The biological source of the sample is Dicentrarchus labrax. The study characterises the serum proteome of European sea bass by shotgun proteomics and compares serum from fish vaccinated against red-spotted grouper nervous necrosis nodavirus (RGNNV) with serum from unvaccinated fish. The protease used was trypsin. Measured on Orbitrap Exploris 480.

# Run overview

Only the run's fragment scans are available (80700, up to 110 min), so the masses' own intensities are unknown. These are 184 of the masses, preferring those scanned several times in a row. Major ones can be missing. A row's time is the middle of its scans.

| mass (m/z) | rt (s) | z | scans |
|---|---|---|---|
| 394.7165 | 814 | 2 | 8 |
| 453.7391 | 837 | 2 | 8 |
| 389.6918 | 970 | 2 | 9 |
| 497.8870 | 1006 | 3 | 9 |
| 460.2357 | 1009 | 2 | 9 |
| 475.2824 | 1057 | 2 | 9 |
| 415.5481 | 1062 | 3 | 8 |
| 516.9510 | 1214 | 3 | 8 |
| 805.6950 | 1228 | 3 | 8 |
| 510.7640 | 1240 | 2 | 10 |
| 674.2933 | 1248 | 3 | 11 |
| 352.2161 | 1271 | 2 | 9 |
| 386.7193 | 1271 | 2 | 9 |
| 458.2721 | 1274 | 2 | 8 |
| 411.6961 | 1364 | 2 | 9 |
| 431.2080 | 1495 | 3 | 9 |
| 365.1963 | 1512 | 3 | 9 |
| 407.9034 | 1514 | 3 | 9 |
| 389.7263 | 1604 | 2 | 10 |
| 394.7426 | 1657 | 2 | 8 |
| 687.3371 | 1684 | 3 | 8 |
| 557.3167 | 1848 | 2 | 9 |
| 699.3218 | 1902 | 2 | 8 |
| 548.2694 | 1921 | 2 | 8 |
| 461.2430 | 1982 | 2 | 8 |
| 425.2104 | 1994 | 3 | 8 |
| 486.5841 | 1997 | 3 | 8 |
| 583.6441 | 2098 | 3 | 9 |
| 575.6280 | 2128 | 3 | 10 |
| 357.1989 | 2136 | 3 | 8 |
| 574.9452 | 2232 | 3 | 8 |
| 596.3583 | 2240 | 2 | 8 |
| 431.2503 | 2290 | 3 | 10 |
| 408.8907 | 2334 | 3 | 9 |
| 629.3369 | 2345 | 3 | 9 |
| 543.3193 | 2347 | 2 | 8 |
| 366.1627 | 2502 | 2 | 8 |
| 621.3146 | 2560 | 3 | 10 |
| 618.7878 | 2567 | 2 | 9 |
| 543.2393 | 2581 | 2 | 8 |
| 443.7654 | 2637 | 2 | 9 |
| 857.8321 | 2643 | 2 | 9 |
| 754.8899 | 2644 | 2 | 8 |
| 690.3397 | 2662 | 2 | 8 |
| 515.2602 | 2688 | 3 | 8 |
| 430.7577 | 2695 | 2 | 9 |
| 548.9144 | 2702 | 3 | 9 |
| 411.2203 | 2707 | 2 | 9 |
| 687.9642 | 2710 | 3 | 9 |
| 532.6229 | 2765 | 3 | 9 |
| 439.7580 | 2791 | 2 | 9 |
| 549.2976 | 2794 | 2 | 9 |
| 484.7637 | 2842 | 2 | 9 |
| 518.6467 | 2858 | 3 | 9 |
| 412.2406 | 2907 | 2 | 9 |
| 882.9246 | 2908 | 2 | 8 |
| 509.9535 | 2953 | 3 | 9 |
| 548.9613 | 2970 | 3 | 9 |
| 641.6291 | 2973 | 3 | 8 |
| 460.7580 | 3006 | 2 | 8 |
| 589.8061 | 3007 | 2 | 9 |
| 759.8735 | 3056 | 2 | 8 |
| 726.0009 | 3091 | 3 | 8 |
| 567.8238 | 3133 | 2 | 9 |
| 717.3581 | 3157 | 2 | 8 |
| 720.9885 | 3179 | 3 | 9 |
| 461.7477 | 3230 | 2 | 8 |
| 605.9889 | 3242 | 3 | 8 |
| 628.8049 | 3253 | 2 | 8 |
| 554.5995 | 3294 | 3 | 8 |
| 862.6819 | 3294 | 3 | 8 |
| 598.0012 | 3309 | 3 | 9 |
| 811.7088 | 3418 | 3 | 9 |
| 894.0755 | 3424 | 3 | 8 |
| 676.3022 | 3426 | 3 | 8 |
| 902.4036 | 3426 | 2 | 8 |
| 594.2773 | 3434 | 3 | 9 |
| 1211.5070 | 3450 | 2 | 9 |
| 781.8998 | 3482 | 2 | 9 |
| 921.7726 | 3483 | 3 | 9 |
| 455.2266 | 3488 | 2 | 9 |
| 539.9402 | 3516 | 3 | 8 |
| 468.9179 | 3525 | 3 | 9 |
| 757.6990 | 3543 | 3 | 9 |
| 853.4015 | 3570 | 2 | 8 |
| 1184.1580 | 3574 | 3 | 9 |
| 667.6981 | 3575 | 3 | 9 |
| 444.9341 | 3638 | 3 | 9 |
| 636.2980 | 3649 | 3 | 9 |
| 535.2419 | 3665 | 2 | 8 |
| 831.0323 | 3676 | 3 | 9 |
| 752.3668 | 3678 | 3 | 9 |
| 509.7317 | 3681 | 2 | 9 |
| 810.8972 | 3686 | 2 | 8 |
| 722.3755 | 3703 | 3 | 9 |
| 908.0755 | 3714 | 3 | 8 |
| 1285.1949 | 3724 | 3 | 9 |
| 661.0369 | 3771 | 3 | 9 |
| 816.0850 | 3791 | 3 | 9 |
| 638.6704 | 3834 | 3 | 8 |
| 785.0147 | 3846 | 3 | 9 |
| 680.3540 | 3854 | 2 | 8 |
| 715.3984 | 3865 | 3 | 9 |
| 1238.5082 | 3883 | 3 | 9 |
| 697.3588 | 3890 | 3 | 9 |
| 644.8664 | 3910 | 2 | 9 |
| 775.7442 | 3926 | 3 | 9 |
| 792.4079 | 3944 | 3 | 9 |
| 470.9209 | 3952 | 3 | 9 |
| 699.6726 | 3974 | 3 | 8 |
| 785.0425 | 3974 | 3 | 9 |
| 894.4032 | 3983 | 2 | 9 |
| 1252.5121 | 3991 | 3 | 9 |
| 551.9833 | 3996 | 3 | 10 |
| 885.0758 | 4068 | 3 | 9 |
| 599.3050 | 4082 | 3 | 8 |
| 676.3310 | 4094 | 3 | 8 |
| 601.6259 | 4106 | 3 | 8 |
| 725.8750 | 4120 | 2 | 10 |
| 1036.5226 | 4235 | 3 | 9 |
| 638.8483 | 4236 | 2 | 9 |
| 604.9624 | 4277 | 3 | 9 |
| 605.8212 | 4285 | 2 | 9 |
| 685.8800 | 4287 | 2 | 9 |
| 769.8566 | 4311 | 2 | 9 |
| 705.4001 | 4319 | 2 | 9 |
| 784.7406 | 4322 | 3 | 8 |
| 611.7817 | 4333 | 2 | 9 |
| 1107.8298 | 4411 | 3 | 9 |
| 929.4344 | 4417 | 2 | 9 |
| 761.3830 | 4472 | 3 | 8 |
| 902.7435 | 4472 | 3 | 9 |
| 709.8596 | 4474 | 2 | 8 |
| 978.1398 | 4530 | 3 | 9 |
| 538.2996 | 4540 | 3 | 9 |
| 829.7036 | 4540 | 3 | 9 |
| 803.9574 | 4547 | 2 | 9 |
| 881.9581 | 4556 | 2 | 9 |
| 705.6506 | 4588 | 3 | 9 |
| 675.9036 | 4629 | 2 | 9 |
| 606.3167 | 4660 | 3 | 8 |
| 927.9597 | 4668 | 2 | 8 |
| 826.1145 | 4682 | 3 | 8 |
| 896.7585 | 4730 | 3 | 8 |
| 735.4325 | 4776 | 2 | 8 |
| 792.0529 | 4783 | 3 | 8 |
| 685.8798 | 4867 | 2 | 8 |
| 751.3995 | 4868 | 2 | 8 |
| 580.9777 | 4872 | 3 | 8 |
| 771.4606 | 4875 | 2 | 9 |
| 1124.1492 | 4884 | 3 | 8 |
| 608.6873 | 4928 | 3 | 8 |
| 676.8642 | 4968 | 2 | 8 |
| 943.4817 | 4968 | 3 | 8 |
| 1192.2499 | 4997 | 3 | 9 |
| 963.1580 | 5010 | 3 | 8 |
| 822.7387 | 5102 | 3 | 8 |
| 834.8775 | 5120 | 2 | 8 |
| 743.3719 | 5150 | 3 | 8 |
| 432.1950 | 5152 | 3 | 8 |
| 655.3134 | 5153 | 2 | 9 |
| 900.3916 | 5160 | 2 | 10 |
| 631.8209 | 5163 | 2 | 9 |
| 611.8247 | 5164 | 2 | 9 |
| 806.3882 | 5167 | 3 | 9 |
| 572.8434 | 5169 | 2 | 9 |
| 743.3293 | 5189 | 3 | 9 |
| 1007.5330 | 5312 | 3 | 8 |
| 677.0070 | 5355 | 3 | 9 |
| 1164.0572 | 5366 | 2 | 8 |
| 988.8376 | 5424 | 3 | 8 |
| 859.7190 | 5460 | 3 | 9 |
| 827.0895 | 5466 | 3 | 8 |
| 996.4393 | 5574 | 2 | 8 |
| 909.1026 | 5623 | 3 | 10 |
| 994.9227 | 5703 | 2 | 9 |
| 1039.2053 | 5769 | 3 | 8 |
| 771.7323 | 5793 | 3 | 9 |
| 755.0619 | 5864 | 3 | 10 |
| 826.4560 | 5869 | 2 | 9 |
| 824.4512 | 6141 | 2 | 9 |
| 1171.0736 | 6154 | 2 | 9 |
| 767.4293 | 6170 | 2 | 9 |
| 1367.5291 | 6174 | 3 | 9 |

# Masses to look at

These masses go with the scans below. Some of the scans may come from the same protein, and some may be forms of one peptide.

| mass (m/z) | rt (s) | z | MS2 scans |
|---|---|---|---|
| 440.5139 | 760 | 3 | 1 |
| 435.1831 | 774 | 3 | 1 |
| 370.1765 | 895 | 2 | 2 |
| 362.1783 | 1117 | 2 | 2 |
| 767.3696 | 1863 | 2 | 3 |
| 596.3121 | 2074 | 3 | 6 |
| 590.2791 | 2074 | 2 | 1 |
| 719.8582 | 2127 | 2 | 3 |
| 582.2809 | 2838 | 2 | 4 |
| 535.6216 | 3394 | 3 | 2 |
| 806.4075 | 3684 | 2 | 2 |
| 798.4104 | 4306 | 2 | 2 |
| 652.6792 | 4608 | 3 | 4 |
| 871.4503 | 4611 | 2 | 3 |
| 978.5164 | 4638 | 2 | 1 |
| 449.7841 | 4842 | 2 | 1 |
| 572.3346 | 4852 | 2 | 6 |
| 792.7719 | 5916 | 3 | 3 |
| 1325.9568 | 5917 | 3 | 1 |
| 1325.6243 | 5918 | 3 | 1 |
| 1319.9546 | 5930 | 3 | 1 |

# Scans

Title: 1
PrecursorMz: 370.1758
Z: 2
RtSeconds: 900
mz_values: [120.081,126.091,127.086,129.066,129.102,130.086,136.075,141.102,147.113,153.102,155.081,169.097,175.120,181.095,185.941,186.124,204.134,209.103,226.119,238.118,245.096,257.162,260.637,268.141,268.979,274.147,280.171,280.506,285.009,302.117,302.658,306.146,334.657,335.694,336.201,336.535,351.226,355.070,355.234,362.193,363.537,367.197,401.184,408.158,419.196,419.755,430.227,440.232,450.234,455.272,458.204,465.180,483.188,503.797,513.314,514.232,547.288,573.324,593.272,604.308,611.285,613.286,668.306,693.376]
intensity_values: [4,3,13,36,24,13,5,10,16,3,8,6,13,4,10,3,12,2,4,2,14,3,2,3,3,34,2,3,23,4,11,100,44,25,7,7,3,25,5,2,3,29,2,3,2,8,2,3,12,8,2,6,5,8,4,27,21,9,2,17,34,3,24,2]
Fragment matches: 147.113 y1 | 204.134 y2 | 367.197 y3 | 514.232 y4 | 611.285 y5 | 306.146 y5 2+ | 668.306 y6 | 334.657 y6 2+ | 129.066 b2 | 226.119 b3 | 129.102 y1-H2O | 130.086 y1-NH3 | 186.124 y2-H2O | 450.234 y4-CH4SO | 547.288 y5-CH4SO | 274.147 y5-CH4SO 2+ | 604.308 y6-CH4SO | 302.658 y6-CH4SO 2+ | 127.086 int(GP-CO) | 155.081 int(GP) | 245.096 int(PM[Oxidation]) | 302.117 int(GPM[Oxidation]) | 408.158 int(PM[Oxidation]Y) | 465.180 int(GPM[Oxidation]Y) | 136.075 Imm-Y
Peptide call: AGPM[Oxidation]YGK (99%)
Source protein: Vitellogenin domain-containing protein (apobb.1, A0A8C4GX89)

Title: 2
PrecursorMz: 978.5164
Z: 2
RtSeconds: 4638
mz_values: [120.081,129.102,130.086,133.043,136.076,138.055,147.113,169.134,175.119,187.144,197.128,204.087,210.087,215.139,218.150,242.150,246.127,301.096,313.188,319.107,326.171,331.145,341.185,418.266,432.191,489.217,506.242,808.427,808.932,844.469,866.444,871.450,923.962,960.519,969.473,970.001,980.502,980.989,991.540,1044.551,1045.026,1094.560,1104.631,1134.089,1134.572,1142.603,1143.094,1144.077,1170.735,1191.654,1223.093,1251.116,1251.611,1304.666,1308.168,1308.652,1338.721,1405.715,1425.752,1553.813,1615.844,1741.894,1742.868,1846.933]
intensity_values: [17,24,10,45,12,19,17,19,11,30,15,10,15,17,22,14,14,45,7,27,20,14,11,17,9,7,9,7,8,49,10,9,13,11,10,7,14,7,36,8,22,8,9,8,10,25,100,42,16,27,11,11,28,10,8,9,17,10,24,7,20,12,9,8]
Fragment matches: 147.113 y1 | 218.150 y2 | 844.469 y7 | 991.540 y8 | 1104.631 y9 | 1191.654 y10 | 1338.721 y11 | 1425.752 y12 | 1553.813 y13 | 1741.894 y15 | 871.450 y15 2+ | 215.139 b2 | 129.102 y1-H2O | 130.086 y1-NH3 | 197.128 b2-H2O | 1094.560 b10-H2O | 187.144 a2 | 970.001 precursor-NH3 2+ | 120.081 Imm-F
Peptide call: TISTQSFSIFPFRPEAK (99%)
Source protein: Vitellogenin domain-containing protein (apobb.1, A0A8C4GX89)
Looks chimeric with: ASC[Carbamidomethyl]LGC[Carbamidomethyl]PVEIDDNSEDLRSPLSVSIAK (3+, m/z 978.14): 319.107 b3 | 418.266 y4 | 432.191 b4 | 489.217 b5

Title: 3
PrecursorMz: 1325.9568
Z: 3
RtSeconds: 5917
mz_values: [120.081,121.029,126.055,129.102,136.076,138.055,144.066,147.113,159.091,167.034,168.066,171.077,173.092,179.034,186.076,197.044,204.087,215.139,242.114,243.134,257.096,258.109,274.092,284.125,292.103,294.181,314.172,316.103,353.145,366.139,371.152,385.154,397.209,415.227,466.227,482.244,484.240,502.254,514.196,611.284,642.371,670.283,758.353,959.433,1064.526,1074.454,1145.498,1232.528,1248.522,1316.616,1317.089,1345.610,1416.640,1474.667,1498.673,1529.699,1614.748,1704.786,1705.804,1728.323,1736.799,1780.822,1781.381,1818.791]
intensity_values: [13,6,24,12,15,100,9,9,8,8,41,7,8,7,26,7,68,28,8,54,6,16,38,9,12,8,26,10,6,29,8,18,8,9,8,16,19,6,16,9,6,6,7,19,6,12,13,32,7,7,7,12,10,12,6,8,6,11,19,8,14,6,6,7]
Fragment matches: 147.113 y1 | 294.181 y2 | 482.244 y4 | 611.284 y5 | 758.353 y6 | 959.433 y8 | 1074.454 y9 | 1145.498 y10 | 1232.528 y11 | 1345.610 y12 | 1474.667 y13 | 1818.791 y16 | 1529.699 y28 2+ | 1614.748 y30 2+ | 1736.799 y32 2+ | 243.134 b2 | 314.172 b3 | 502.254 b5 | 129.102 y1-H2O | 397.209 b4-H2O | 484.240 b5-H2O | 215.139 a2 | 120.081 Imm-F
Peptide call: IEATSPFGLNIALEHTGM[Oxidation]SGINTEEISADSNFEGMFK via the M+2 peak (90%) or IEATSPFGLNIALEH[Oxidation]TGMSGINTEEISADSNFEGMFK via the M+2 peak (10%)
The doubt is over which residue is modified.
Source protein: Vitellogenin domain-containing protein (apobb.1, A0A8C4GX89)

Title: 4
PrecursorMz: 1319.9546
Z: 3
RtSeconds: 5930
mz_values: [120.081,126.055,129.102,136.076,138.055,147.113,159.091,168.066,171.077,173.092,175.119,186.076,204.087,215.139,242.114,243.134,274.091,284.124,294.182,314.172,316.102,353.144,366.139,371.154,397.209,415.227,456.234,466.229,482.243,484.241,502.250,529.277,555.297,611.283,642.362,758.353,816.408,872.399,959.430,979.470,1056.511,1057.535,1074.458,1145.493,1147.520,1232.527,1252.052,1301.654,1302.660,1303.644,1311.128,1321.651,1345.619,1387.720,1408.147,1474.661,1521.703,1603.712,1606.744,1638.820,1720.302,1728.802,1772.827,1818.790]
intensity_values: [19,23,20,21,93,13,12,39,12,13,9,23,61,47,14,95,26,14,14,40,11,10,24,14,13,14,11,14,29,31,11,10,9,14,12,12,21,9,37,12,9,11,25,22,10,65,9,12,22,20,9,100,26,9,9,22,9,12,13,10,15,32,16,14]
Fragment matches: 147.113 y1 | 294.182 y2 | 482.243 y4 | 611.283 y5 | 758.353 y6 | 872.399 y7 | 959.430 y8 | 1074.458 y9 | 1145.493 y10 | 1232.527 y11 | 1345.619 y12 | 1474.661 y13 | 1603.712 y14 | 1818.790 y16 | 1408.147 y26 2+ | 1521.703 y28 2+ | 1606.744 y30 2+ | 1728.802 y32 2+ | 243.134 b2 | 314.172 b3 | 502.250 b5 | 129.102 y1-H2O | 1720.302 y32-NH3 2+ | 397.209 b4-H2O | 484.241 b5-H2O | 215.139 a2 | 173.092 int(AT) | 529.277 int(PFGLN) | 642.362 int(PFGLNI) | 120.081 Imm-F
Peptide call: IEATSPFGLNIALEHTGMSGINTEEISADSNFEGMFK (99%)
Source protein: Vitellogenin domain-containing protein (apobb.1, A0A8C4GX89)

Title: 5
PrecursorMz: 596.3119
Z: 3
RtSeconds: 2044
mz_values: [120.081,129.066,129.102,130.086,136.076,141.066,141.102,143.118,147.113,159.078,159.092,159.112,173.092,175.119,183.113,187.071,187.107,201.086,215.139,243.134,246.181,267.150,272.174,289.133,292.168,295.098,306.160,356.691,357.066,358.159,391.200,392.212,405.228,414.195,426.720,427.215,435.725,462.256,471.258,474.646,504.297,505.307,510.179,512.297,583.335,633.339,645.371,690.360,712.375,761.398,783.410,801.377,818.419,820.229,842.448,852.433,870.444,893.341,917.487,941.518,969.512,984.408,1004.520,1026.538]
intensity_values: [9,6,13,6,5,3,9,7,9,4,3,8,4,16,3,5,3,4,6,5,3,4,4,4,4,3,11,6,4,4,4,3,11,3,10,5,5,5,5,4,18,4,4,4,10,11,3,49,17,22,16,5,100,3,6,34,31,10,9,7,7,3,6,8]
Fragment matches: 175.119 y1 | 306.160 y2 | 405.228 y3 | 504.297 y4 | 633.339 y5 | 690.360 y6 | 761.398 y7 | 818.419 y8 | 917.487 y9 | 1004.520 y10 | 512.297 b4 | 583.335 b5 | 292.168 b5 2+ | 712.375 b6 | 356.691 b6 2+ | 783.410 b7 | 392.212 b7 2+ | 870.444 b8 | 435.725 b8 2+ | 969.512 b9 | 1026.538 b10 | 289.133 y2-NH3 | 852.433 b8-H2O | 426.720 b8-H2O 2+ | 427.215 b8-NH3 2+ | 842.448 a8 | 941.518 a9 | 129.066 int(GA) | 141.066 int(AS-H2O) | 159.078 int(AS) | 159.112 int(SV-CO) | 173.092 int(AE-CO) | 187.071 int(GE) | 187.107 int(SV) | 201.086 int(AE)
Peptide call: IRNQAEASVGAGEVVMR (99%)
Source protein: Vitellogenin domain-containing protein (apobb.1, A0A8C4GX89)

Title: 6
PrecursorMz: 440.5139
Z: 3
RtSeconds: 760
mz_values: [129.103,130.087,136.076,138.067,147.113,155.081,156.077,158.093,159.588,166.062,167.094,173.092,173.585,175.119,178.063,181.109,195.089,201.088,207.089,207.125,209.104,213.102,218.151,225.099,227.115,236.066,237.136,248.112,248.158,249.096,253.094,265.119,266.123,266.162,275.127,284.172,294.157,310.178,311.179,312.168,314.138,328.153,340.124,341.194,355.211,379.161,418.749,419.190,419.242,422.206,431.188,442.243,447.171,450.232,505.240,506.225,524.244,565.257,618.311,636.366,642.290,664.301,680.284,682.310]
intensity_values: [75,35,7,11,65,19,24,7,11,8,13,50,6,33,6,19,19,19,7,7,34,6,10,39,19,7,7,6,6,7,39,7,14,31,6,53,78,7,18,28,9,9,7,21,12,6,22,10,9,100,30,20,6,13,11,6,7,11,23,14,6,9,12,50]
Fragment matches: 175.119 y1 | 505.240 y4 | 642.290 y5 | 379.161 y6 2+ | 158.093 y1-NH3
Peptide call: M[Oxidation]ETNADHSENR (90%)
Source protein: Vitellogenin domain-containing protein (apobb.1, A0A8C4GX89)

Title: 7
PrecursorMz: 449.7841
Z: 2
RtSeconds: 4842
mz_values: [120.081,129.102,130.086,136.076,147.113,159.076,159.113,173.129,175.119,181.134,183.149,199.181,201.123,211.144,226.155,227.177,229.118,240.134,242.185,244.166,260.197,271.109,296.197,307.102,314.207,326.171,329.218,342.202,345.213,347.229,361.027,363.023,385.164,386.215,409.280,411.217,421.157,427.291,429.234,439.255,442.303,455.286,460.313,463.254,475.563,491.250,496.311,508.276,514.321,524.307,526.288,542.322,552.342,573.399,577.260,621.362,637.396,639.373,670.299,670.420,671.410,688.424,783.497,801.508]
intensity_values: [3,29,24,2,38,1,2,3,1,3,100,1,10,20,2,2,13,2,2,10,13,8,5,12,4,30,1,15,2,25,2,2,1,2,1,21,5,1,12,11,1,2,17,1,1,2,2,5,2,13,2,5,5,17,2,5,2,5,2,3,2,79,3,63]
Fragment matches: 147.113 y1 | 260.197 y2 | 347.229 y3 | 460.313 y4 | 573.399 y5 | 688.424 y6 | 801.508 y7 | 211.144 b2 | 326.171 b3 | 439.255 b4 | 552.342 b5 | 639.373 b6 | 129.102 y1-H2O | 130.086 y1-NH3 | 242.185 y2-H2O | 329.218 y3-H2O | 442.303 y4-H2O | 670.420 y6-H2O | 783.497 y7-H2O | 621.362 b6-H2O | 183.149 a2 | 173.129 int(LS-CO) | 199.181 int(IL-CO) | 201.123 int(LS) | 227.177 int(IL) | 229.118 int(LD) | 296.197 int(ILS-H2O) | 314.207 int(ILS) | 342.202 int(LDI) | 427.291 int(ILSI) | 429.234 int(DILS) | 455.286 int(LDIL)
Peptide call: PLDILSIK (99%)
Source protein: Vitellogenin domain-containing protein (apobb.1, A0A8C4GX89)

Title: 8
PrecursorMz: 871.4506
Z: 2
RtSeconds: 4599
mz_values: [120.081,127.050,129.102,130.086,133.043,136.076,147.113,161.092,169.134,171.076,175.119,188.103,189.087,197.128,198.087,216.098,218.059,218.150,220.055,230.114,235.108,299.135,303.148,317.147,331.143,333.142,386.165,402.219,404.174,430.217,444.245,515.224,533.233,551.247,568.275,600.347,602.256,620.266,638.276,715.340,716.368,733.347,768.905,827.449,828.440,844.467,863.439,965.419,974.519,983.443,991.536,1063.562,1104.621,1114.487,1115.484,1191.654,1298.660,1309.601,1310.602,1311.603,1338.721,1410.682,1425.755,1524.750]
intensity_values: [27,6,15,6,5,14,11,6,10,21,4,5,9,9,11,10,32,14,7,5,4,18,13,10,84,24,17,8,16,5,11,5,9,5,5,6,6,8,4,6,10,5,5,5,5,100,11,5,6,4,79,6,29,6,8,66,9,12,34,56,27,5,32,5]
Against scan 2, this peptide measures about 214.13 Da lighter. The peaks in common include scan 2's y1, y2, y7, y8, y9, y10, y11 and y12.
Fragment matches: 147.113 y1 | 218.150 y2 | 444.245 y4 | 600.347 y5 | 844.467 y7 | 991.536 y8 | 1104.621 y9 | 1191.654 y10 | 1338.721 y11 | 1425.755 y12 | 189.087 b2 | 317.147 b3 | 404.174 b4 | 551.247 b5 | 638.276 b6 | 1298.660 b11 | 1524.750 b13 | 129.102 y1-H2O | 130.086 y1-NH3 | 827.449 y7-NH3 | 974.519 y8-NH3 | 171.076 b2-H2O | 299.135 b3-H2O | 386.165 b4-H2O | 533.233 b5-H2O | 620.266 b6-H2O | 733.347 b7-H2O | 161.092 a2 | 188.103 int(QS-CO) | 198.087 int(QS-H2O) | 216.098 int(QS) | 230.114 int(TQ) | 235.108 int(SF) | 120.081 Imm-F
Peptide call: STQSFSIFPFRPEAK (99%)
Source protein: Vitellogenin domain-containing protein (apobb.1, A0A8C4GX89)

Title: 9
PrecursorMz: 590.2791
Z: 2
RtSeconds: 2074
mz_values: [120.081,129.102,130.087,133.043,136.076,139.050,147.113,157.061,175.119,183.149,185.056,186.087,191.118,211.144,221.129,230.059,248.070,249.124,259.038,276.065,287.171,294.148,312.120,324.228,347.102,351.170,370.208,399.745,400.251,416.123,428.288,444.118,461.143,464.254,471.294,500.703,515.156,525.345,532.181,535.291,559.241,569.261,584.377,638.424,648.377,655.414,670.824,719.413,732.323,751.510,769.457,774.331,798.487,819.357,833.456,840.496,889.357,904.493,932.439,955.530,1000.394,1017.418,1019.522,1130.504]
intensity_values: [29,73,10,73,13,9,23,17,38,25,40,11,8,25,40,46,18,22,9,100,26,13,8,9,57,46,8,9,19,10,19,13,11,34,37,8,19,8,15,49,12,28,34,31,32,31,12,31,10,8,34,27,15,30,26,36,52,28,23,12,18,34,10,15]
Fragment matches: 147.113 y1 | 294.148 y2 | 351.170 y3 | 464.254 y4 | 535.291 y5 | 648.377 y6 | 719.413 y7 | 833.456 y8 | 904.493 y9 | 1019.522 y10 | 276.065 b2 | 347.102 b3 | 461.143 b4 | 532.181 b5 | 129.102 y1-H2O | 130.087 y1-NH3 | 287.171 y3-CH4SO | 471.294 y5-CH4SO | 584.377 y6-CH4SO | 655.414 y7-CH4SO | 769.457 y8-CH4SO | 840.496 y9-CH4SO | 444.118 b4-NH3 | 515.156 b5-NH3 | 133.043 a1 | 248.070 a2 | 370.208 int(ANAL)
Peptide call: C[Carbamidomethyl]DANALALGM[Oxidation]K (99%)
Source protein: Vitellogenin domain-containing protein (apobb.1, A0A8C4GX89)

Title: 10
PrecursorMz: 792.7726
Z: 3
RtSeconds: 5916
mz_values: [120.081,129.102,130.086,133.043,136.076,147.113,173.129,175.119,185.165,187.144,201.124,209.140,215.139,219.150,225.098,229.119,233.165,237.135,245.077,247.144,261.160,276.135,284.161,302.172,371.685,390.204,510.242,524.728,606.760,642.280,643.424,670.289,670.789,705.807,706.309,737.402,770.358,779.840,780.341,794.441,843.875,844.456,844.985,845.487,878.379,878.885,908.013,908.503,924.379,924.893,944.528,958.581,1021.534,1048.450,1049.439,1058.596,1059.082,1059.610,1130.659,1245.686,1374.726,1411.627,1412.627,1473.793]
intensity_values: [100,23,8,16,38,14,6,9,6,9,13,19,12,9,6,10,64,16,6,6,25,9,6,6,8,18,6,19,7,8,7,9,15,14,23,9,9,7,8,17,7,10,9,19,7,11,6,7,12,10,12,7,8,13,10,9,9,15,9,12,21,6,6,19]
Fragment matches: 175.119 y1 | 643.424 y5 | 845.487 y7 | 958.581 y8 | 1059.610 y9 | 1130.659 y10 | 1245.686 y11 | 1374.726 y12 | 1473.793 y13 | 737.402 y13 2+ | 944.528 y17 2+ | 1058.596 y19 2+ | 261.160 b2 | 390.204 b3 | 233.165 a2 | 173.129 int(SI-CO) | 187.144 int(IT-CO) | 201.124 int(SI) | 215.139 int(IT) | 229.119 int(EV) | 245.077 int(ED) | 284.161 int(SIT-H2O) | 302.172 int(SIT) | 120.081 Imm-F
Peptide call: FIEVSITIVEDATISDKINLR (99%)
Source protein: Vitellogenin domain-containing protein (apobb.1, A0A8C4GX89)

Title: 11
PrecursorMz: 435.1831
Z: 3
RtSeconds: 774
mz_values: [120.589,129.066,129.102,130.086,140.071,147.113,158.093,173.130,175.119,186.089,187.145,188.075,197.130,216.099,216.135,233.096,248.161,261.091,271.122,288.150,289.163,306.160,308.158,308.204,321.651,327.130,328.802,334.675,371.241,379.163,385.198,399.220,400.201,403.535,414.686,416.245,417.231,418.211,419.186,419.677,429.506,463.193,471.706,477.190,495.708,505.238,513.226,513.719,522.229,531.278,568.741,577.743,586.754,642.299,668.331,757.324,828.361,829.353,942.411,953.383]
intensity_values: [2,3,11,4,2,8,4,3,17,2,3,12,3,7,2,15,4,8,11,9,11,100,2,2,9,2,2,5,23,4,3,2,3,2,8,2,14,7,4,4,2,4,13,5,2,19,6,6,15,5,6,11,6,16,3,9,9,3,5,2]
Relative to scan 6, the neutral mass is about 15.99 Da lighter. The peaks in common include scan 6's y1, y4, y5 and y6 2+.
Fragment matches: 175.119 y1 | 289.163 y2 | 418.211 y3 | 505.238 y4 | 642.299 y5 | 321.651 y5 2+ | 757.324 y6 | 379.163 y6 2+ | 828.361 y7 | 414.686 y7 2+ | 942.411 y8 | 471.706 y8 2+ | 522.229 y9 2+ | 586.754 y10 2+ | 261.091 b2 | 158.093 y1-NH3 | 400.201 y3-H2O | 463.193 y8-NH3 2+ | 513.226 y9-H2O 2+ | 513.719 y9-NH3 2+ | 577.743 y10-H2O 2+ | 233.096 a2 | 429.506 precursor-NH3 3+ | 186.089 int(NA) | 216.099 int(TN)
Peptide call: METNADHSENR (99%)
Source protein: Vitellogenin domain-containing protein (apobb.1, A0A8C4GX89)

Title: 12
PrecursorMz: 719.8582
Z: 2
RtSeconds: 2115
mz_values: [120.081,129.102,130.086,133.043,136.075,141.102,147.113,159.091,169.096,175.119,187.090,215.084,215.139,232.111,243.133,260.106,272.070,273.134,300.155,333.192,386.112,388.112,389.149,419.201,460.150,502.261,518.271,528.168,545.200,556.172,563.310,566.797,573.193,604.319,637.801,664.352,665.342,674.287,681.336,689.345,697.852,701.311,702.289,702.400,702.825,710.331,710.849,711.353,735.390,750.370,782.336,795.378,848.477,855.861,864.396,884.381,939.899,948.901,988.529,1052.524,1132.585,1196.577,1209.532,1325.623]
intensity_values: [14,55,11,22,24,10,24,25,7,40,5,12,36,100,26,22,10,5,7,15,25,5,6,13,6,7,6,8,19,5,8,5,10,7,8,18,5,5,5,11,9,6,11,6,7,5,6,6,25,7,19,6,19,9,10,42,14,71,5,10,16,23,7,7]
Fragment matches: 147.113 y1 | 563.310 y5 | 664.352 y6 | 735.390 y7 | 848.477 y8 | 1052.524 y10 | 1196.577 y12 | 1325.623 y13 | 243.133 b2 | 300.155 b3 | 129.102 y1-H2O | 130.086 y1-NH3 | 988.529 y10-CH4SO | 1132.585 y12-CH4SO | 215.139 a2 | 710.849 precursor-H2O 2+ | 711.353 precursor-NH3 2+
Peptide call: IEGSGM[Oxidation]LATTDSIK (99%)
Source protein: Vitellogenin domain-containing protein (apobb.1, A0A8C4GX89)

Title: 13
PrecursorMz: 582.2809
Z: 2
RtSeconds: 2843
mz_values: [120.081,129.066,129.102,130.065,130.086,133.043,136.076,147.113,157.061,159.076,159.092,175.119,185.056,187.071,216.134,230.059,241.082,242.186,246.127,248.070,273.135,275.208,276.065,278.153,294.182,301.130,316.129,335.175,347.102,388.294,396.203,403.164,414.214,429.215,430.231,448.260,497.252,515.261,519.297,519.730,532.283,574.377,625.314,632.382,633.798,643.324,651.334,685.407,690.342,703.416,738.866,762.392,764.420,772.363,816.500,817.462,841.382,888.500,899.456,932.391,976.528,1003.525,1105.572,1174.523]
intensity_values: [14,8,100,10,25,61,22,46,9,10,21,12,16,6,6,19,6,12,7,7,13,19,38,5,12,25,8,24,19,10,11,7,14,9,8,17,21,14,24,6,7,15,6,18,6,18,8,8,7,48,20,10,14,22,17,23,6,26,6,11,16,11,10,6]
Against scan 9, this peptide measures about 16.00 Da lighter. Shared peaks include that scan's b2, b3 and y1. Moved by the same mass: scan 9's y2 to 278.153, y3 to 335.175, y4 to 448.260, y5 to 519.297, y6 to 632.382.
Fragment matches: 147.113 y1 | 278.153 y2 | 335.175 y3 | 448.260 y4 | 519.297 y5 | 632.382 y6 | 703.416 y7 | 817.462 y8 | 888.500 y9 | 1003.525 y10 | 276.065 b2 | 347.102 b3 | 129.102 y1-H2O | 130.086 y1-NH3 | 133.043 a1 | 248.070 a2
Peptide call: C[Carbamidomethyl]DANALALGMK (99%)
Source protein: Vitellogenin domain-containing protein (apobb.1, A0A8C4GX89)

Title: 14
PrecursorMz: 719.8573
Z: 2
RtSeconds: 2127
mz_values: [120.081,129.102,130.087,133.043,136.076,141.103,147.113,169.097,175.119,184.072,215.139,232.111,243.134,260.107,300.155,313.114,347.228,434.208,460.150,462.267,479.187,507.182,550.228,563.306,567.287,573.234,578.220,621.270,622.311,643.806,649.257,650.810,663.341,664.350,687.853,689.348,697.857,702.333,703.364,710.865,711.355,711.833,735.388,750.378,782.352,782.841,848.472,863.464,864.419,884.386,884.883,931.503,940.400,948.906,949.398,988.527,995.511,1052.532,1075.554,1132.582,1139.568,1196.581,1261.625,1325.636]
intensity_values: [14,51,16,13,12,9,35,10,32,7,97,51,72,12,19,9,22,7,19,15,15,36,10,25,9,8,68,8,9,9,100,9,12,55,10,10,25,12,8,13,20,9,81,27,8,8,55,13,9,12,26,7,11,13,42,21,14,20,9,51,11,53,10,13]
Same precursor as scan 12 and at about the same time. Recurring here: scan 12's y1, y5, y6, y7, y8, y10, y12 and y13.
Fragment matches: 147.113 y1 | 347.228 y3 | 563.306 y5 | 664.350 y6 | 735.388 y7 | 848.472 y8 | 995.511 y9 | 1052.532 y10 | 1139.568 y11 | 1196.581 y12 | 1325.636 y13 | 243.134 b2 | 300.155 b3 | 129.102 y1-H2O | 130.087 y1-NH3 | 931.503 y9-CH4SO | 988.527 y10-CH4SO | 1132.582 y12-CH4SO | 1261.625 y13-CH4SO | 573.234 b6-H2O | 215.139 a2 | 710.865 precursor-H2O 2+ | 711.355 precursor-NH3 2+
Peptide call: IEGSGM[Oxidation]LATTDSIK (99%)
Source protein: Vitellogenin domain-containing protein (apobb.1, A0A8C4GX89)

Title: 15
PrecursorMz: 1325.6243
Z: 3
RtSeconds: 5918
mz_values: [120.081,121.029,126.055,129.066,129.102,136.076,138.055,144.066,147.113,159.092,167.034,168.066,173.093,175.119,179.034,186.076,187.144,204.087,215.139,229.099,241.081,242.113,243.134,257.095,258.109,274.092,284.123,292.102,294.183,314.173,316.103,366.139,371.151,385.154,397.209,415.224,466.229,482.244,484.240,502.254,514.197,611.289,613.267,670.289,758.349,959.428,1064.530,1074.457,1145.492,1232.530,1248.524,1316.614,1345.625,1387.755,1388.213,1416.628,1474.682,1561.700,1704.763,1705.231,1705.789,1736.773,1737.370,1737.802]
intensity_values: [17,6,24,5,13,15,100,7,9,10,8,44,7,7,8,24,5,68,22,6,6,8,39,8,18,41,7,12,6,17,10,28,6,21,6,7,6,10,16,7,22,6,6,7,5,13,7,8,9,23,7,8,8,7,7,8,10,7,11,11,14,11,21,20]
Fragment matches: 147.113 y1 | 294.183 y2 | 482.244 y4 | 611.289 y5 | 758.349 y6 | 959.428 y8 | 1074.457 y9 | 1145.492 y10 | 1232.530 y11 | 1345.625 y12 | 1704.763 y15 | 243.134 b2 | 314.173 b3 | 415.224 b4 | 502.254 b5 | 129.102 y1-H2O | 397.209 b4-H2O | 484.240 b5-H2O | 1737.802 b33-H2O 2+ | 215.139 a2 | 120.081 Imm-F
Peptide call: IEATSPFGLNIALEHTGM[Oxidation]SGINTEEISADSNFEGMFK via the M+1 peak (70%) or IEATSPFGLNIALEH[Oxidation]TGMSGINTEEISADSNFEGMFK via the M+1 peak (10%) or IEATSPFGLNIALEHTGM[Oxidation]SGIN[Deamidated]TEEISADSNFEGMFK (5%) or other (15%)
Source protein: Vitellogenin domain-containing protein (apobb.1, A0A8C4GX89)

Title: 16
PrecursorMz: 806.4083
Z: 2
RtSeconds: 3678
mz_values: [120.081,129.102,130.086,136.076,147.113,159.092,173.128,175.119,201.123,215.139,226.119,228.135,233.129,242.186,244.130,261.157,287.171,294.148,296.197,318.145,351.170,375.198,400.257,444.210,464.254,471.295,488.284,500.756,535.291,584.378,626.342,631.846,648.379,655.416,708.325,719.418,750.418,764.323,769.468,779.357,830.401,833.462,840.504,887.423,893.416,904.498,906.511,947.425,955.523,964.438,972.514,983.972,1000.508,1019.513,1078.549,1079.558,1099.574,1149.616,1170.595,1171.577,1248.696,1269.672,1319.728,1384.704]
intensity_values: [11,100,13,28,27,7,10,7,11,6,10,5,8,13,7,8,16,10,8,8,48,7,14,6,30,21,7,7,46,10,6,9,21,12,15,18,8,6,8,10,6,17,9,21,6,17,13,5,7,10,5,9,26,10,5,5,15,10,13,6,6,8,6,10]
Compared with scan 9, the neutral mass is about 432.26 Da heavier. The peaks in common include scan 9's y3, y4, y5, y6, y7, y8, y9 and y10. Moved by the same mass: scan 9's b2 to 708.325 (b6 here), b3 to 779.357 (b7 here), b4 to 893.416 (b8 here), b5 to 964.438 (b9 here).
Fragment matches: 147.113 y1 | 294.148 y2 | 351.170 y3 | 464.254 y4 | 535.291 y5 | 648.379 y6 | 719.418 y7 | 833.462 y8 | 904.498 y9 | 1019.513 y10 | 201.123 b2 | 708.325 b6 | 779.357 b7 | 893.416 b8 | 964.438 b9 | 129.102 y1-H2O | 130.086 y1-NH3 | 287.171 y3-CH4SO | 400.257 y4-CH4SO | 471.295 y5-CH4SO | 584.378 y6-CH4SO | 655.416 y7-CH4SO | 955.523 y10-CH4SO | 296.197 b3-H2O | 947.425 b9-NH3 | 173.128 a2
Peptide call: LSLKC[Trioxidation]DANALALGM[Oxidation]K (90%)
Source protein: Vitellogenin domain-containing protein (apobb.1, A0A8C4GX89)

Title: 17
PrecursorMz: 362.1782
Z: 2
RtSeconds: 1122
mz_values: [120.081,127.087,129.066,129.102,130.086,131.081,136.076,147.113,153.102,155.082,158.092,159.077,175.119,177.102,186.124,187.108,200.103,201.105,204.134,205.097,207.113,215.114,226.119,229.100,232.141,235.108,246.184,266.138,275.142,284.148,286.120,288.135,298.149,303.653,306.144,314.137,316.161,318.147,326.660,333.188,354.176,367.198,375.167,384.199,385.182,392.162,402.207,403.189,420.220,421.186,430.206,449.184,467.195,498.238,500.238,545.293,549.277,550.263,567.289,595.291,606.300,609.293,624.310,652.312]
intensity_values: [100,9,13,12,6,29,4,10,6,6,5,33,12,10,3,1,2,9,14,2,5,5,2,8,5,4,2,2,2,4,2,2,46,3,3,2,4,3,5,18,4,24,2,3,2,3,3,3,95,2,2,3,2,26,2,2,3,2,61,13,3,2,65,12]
Against scan 1, this peptide measures about 16.00 Da lighter. Recurring here: that scan's b2, b3, y1, y2 and y3. Moved by the same mass, divided by the ion's charge: that scan's y4 to 498.238, y5 to 595.291, y5 2+ to 298.149, y6 to 652.312, y6 2+ to 326.660.
Fragment matches: 147.113 y1 | 204.134 y2 | 367.198 y3 | 498.238 y4 | 595.291 y5 | 298.149 y5 2+ | 652.312 y6 | 326.660 y6 2+ | 129.066 b2 | 226.119 b3 | 129.102 y1-H2O | 130.086 y1-NH3 | 186.124 y2-H2O | 187.108 y2-NH3 | 318.147 y6-NH3 2+ | 286.120 int(GPM) | 392.162 int(PMY) | 449.184 int(GPMY) | 136.076 Imm-Y
Peptide call: AGPMYGK (99%)
Source protein: Vitellogenin domain-containing protein (apobb.1, A0A8C4GX89)

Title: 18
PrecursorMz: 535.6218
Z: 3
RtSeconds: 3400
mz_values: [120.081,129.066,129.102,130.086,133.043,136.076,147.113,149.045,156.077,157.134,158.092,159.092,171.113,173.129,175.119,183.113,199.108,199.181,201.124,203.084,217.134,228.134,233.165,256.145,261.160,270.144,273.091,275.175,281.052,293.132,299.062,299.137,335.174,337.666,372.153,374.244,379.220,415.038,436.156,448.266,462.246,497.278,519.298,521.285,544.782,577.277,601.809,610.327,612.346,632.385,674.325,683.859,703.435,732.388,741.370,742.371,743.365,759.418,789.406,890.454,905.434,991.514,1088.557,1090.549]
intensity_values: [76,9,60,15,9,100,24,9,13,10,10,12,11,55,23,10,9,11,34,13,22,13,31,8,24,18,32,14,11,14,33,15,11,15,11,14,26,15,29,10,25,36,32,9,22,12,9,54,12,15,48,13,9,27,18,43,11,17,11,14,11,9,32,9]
Compared with scan 13, this peptide measures about 441.30 Da heavier. Recurring here: that scan's y1, y3, y4, y5 and y6.
Fragment matches: 147.113 y1 | 335.174 y3 | 448.266 y4 | 519.298 y5 | 632.385 y6 | 201.124 b2 | 129.102 y1-H2O | 130.086 y1-NH3 | 183.113 b2-H2O | 173.129 a2 | 133.043 Imm-C(cam)
Peptide call: LSLKC[Carbamidomethyl]DANALALGMK (90%)
Source protein: Vitellogenin domain-containing protein (apobb.1, A0A8C4GX89)
Looks chimeric with: LSSLNPTMFTHNLK (3+, m/z 534.95): 612.346 y5 | 759.418 y6 | 890.454 y7 | 1088.557 y9

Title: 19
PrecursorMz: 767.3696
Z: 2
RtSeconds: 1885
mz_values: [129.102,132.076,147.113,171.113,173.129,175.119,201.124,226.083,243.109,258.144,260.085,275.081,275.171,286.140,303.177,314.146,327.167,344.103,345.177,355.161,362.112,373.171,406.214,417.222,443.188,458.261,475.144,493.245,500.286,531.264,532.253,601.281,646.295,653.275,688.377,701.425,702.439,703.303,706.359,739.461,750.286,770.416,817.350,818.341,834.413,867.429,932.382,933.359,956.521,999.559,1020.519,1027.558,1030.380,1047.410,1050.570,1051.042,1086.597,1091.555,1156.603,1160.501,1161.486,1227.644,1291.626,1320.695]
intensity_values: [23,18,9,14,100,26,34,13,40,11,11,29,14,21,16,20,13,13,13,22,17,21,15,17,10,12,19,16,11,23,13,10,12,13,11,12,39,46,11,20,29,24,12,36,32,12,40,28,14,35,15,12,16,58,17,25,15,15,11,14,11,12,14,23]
Fragment matches: 175.119 y1 | 706.359 y6 | 834.413 y8 | 1020.519 y10 | 1091.555 y11 | 1291.626 y13 | 243.109 b2 | 314.146 b3 | 443.188 b4 | 770.416 y8-CH4SO | 956.521 y10-CH4SO | 1027.558 y11-CH4SO | 1156.603 y12-CH4SO | 226.083 b2-NH3
Peptide call: NQAEASVGAGEVVM[Oxidation]R (90%)
Source protein: Vitellogenin domain-containing protein (apobb.1, A0A8C4GX89)
Looks chimeric with: TVTDNKAHISFSPTLEQQRK (3+, m/z 767.40): 147.113 y1 | 201.124 b2 | 688.377 y5 | 867.429 b8 | 999.559 y8 | 1086.597 y9 | 1320.695 y11

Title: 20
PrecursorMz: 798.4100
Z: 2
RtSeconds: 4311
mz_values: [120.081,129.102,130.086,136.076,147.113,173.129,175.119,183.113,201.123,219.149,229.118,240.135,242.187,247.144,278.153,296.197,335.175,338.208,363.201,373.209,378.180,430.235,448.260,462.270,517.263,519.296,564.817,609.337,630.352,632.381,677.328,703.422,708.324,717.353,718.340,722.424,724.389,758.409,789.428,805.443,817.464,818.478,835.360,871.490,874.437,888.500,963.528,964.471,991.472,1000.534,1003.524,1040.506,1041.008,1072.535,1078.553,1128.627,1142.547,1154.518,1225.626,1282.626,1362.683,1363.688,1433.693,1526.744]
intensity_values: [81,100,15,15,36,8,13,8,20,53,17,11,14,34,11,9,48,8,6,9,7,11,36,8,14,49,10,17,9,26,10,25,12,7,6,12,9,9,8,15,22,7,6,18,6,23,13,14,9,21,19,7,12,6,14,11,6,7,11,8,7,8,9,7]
Against scan 18, this peptide measures about 9.04 Da lighter. Recurring here: scan 18's b2, y1, y3, y4, y5 and y6.
Fragment matches: 147.113 y1 | 278.153 y2 | 335.175 y3 | 448.260 y4 | 519.296 y5 | 632.381 y6 | 703.422 y7 | 817.464 y8 | 888.500 y9 | 1003.524 y10 | 1154.518 y11 | 201.123 b2 | 708.324 b6 | 129.102 y1-H2O | 130.086 y1-NH3 | 183.113 b2-H2O | 296.197 b3-H2O | 173.129 a2
Peptide call: LSLKC[Trioxidation]DANALALGMK (90%)
Source protein: Vitellogenin domain-containing protein (apobb.1, A0A8C4GX89)

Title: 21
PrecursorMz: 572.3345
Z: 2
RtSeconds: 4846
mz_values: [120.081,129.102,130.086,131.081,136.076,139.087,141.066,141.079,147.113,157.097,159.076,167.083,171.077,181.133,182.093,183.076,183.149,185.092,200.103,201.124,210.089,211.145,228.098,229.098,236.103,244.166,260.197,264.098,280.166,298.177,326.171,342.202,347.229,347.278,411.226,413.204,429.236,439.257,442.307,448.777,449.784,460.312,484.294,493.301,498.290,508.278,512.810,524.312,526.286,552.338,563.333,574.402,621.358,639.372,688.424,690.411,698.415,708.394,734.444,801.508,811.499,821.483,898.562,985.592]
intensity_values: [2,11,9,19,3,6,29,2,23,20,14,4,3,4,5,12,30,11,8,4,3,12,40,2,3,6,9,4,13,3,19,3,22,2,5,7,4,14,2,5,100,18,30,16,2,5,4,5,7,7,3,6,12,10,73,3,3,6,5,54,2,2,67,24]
Against scan 7, this peptide measures about 245.10 Da heavier. Shared peaks include scan 7's y1, y2, y3, y4, y6 and y7.
Fragment matches: 147.113 y1 | 260.197 y2 | 347.229 y3 | 460.312 y4 | 688.424 y6 | 801.508 y7 | 898.562 y8 | 449.784 y8 2+ | 985.592 y9 | 493.301 y9 2+ | 159.076 b2 | 129.102 y1-H2O | 130.086 y1-NH3 | 442.307 y4-H2O | 484.294 y9-H2O 2+ | 141.066 b2-H2O | 228.098 b3-H2O | 131.081 a2 | 563.333 precursor-H2O 2+ | 157.097 int(SP-CO) | 167.083 int(SP-H2O) | 183.149 int(PL-CO) | 185.092 int(SP) | 201.124 int(LS) | 211.145 int(PL) | 280.166 int(SPL-H2O) | 298.177 int(SPL) | 326.171 int(PLD) | 342.202 int(LDI) | 413.204 int(SPLD) | 429.236 int(DILS) | 439.257 int(PLDI) | 552.338 int(PLDIL) | 639.372 int(PLDILS)
Peptide call: GTSPLDILSIK (99%)
Source protein: Vitellogenin domain-containing protein (apobb.1, A0A8C4GX89)

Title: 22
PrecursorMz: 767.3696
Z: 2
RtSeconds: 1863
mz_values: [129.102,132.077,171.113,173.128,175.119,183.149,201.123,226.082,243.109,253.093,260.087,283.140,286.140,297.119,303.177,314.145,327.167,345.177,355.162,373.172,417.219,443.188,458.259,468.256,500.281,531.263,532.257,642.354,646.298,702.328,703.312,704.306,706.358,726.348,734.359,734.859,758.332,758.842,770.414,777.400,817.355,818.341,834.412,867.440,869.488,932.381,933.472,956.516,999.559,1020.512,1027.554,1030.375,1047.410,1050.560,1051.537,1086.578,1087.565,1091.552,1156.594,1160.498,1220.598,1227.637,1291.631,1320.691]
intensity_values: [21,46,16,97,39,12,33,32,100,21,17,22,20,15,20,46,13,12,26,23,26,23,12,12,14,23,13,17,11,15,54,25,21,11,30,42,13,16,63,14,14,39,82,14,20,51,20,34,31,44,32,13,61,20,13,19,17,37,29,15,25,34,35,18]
Same precursor as scan 19 and at about the same time. Shared peaks include that scan's b3, b4, y1, y6, y8, y10, y11 and y13.
Fragment matches: 175.119 y1 | 706.358 y6 | 834.412 y8 | 1020.512 y10 | 1091.552 y11 | 1220.598 y12 | 1291.631 y13 | 243.109 b2 | 314.145 b3 | 443.188 b4 | 642.354 y6-CH4SO | 770.414 y8-CH4SO | 869.488 y9-CH4SO | 956.516 y10-CH4SO | 1027.554 y11-CH4SO | 1156.594 y12-CH4SO | 1227.637 y13-CH4SO | 226.082 b2-NH3 | 297.119 b3-NH3 | 286.140 int(GEV)
Peptide call: NQAEASVGAGEVVM[Oxidation]R (99%)
Source protein: Vitellogenin domain-containing protein (apobb.1, A0A8C4GX89)

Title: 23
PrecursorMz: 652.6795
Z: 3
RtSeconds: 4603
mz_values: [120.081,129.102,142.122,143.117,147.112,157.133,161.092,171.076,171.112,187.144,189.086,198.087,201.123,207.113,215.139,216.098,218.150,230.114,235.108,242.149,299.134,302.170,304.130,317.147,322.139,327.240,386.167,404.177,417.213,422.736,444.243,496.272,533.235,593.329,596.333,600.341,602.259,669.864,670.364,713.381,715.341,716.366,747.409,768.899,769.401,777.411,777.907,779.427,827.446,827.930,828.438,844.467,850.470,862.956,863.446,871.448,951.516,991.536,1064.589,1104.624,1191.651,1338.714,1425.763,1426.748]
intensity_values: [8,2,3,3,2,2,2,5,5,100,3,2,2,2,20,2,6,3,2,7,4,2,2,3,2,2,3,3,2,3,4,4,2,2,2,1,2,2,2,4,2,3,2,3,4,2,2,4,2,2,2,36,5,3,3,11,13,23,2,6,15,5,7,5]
Same neutral mass as scan 2, at another charge. Shared peaks include scan 2's y2, y7, y8, y9, y10, y11, y12 and y15 2+.
Fragment matches: 147.112 y1 | 218.150 y2 | 444.243 y4 | 600.341 y5 | 747.409 y6 | 844.467 y7 | 422.736 y7 2+ | 991.536 y8 | 496.272 y8 2+ | 1104.624 y9 | 1191.651 y10 | 596.333 y10 2+ | 1338.714 y11 | 669.864 y11 2+ | 1425.763 y12 | 713.381 y12 2+ | 777.411 y13 2+ | 827.930 y14 2+ | 871.448 y15 2+ | 215.139 b2 | 302.170 b3 | 129.102 y1-H2O | 201.123 y2-NH3 | 827.446 y7-NH3 | 768.899 y13-NH3 2+ | 187.144 a2 | 161.092 int(ST-CO) | 171.076 int(ST-H2O) | 189.086 int(ST) | 198.087 int(QS-H2O) | 207.113 int(SF-CO) | 216.098 int(QS) | 230.114 int(TQ) | 235.108 int(SF) | 299.134 int(STQ-H2O) | 304.130 int(SFS-H2O) | 317.147 int(STQ) | 322.139 int(SFS) | 404.177 int(STQS) | 120.081 Imm-F | 670.364 y11 2+ isotope | 769.401 y13-NH3 2+ isotope | 777.907 y13 2+ isotope | 828.438 y14 2+ isotope
Peptide call: TISTQSFSIFPFRPEAK (99%)
Source protein: Vitellogenin domain-containing protein (apobb.1, A0A8C4GX89)
Looks chimeric with: LGAITASVFEGLK (2+, m/z 653.37): 171.112 b2 | 242.149 b3 | 593.329 y5 | 779.427 y7 | 850.470 y8 | 951.516 y9

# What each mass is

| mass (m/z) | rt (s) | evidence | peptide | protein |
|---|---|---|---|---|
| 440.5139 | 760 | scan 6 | M[Oxidation]ETNADHSENR | apobb.1 |
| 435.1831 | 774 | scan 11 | METNADHSENR | apobb.1 |
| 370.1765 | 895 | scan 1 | AGPM[Oxidation]YGK | apobb.1 |
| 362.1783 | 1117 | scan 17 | AGPMYGK | apobb.1 |
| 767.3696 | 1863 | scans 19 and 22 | NQAEASVGAGEVVM[Oxidation]R | apobb.1 |
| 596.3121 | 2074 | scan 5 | IRNQAEASVGAGEVVMR | apobb.1 |
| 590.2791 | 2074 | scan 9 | C[Carbamidomethyl]DANALALGM[Oxidation]K | apobb.1 |
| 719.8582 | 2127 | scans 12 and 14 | IEGSGM[Oxidation]LATTDSIK | apobb.1 |
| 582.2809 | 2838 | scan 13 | C[Carbamidomethyl]DANALALGMK | apobb.1 |
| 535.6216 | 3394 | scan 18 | LSLKC[Carbamidomethyl]DANALALGMK | apobb.1 |
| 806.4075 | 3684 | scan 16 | LSLKC[Trioxidation]DANALALGM[Oxidation]K | apobb.1 |
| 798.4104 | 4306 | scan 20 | LSLKC[Trioxidation]DANALALGMK | apobb.1 |
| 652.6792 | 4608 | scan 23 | TISTQSFSIFPFRPEAK | apobb.1 |
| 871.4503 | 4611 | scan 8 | STQSFSIFPFRPEAK | apobb.1 |
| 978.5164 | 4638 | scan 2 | TISTQSFSIFPFRPEAK | apobb.1 |
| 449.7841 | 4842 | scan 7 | PLDILSIK | apobb.1 |
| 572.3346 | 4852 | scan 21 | GTSPLDILSIK | apobb.1 |
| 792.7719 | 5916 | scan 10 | FIEVSITIVEDATISDKINLR | apobb.1 |
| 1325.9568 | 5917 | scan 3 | IEATSPFGLNIALEHTGM[Oxidation]SGINTEEISADSNFEGMFK via the M+2 peak (site uncertain) | apobb.1 |
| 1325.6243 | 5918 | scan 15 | IEATSPFGLNIALEHTGM[Oxidation]SGINTEEISADSNFEGMFK via the M+1 peak (modification uncertain) | apobb.1 |
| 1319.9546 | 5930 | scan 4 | IEATSPFGLNIALEHTGMSGINTEEISADSNFEGMFK | apobb.1 |

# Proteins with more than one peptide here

- Scans 1, 2, 3, 4, 5, 6, 7, 8, 9, 10, 11, 12, 13, 14, 15, 16, 17, 18, 19, 20, 21, 22 and 23: 13 peptides of Vitellogenin domain-containing protein (apobb.1, A0A8C4GX89). These scans cover residues 1346-1370, 1381-1401, 1406-1466 and 1519-1561 of its 3807 residues.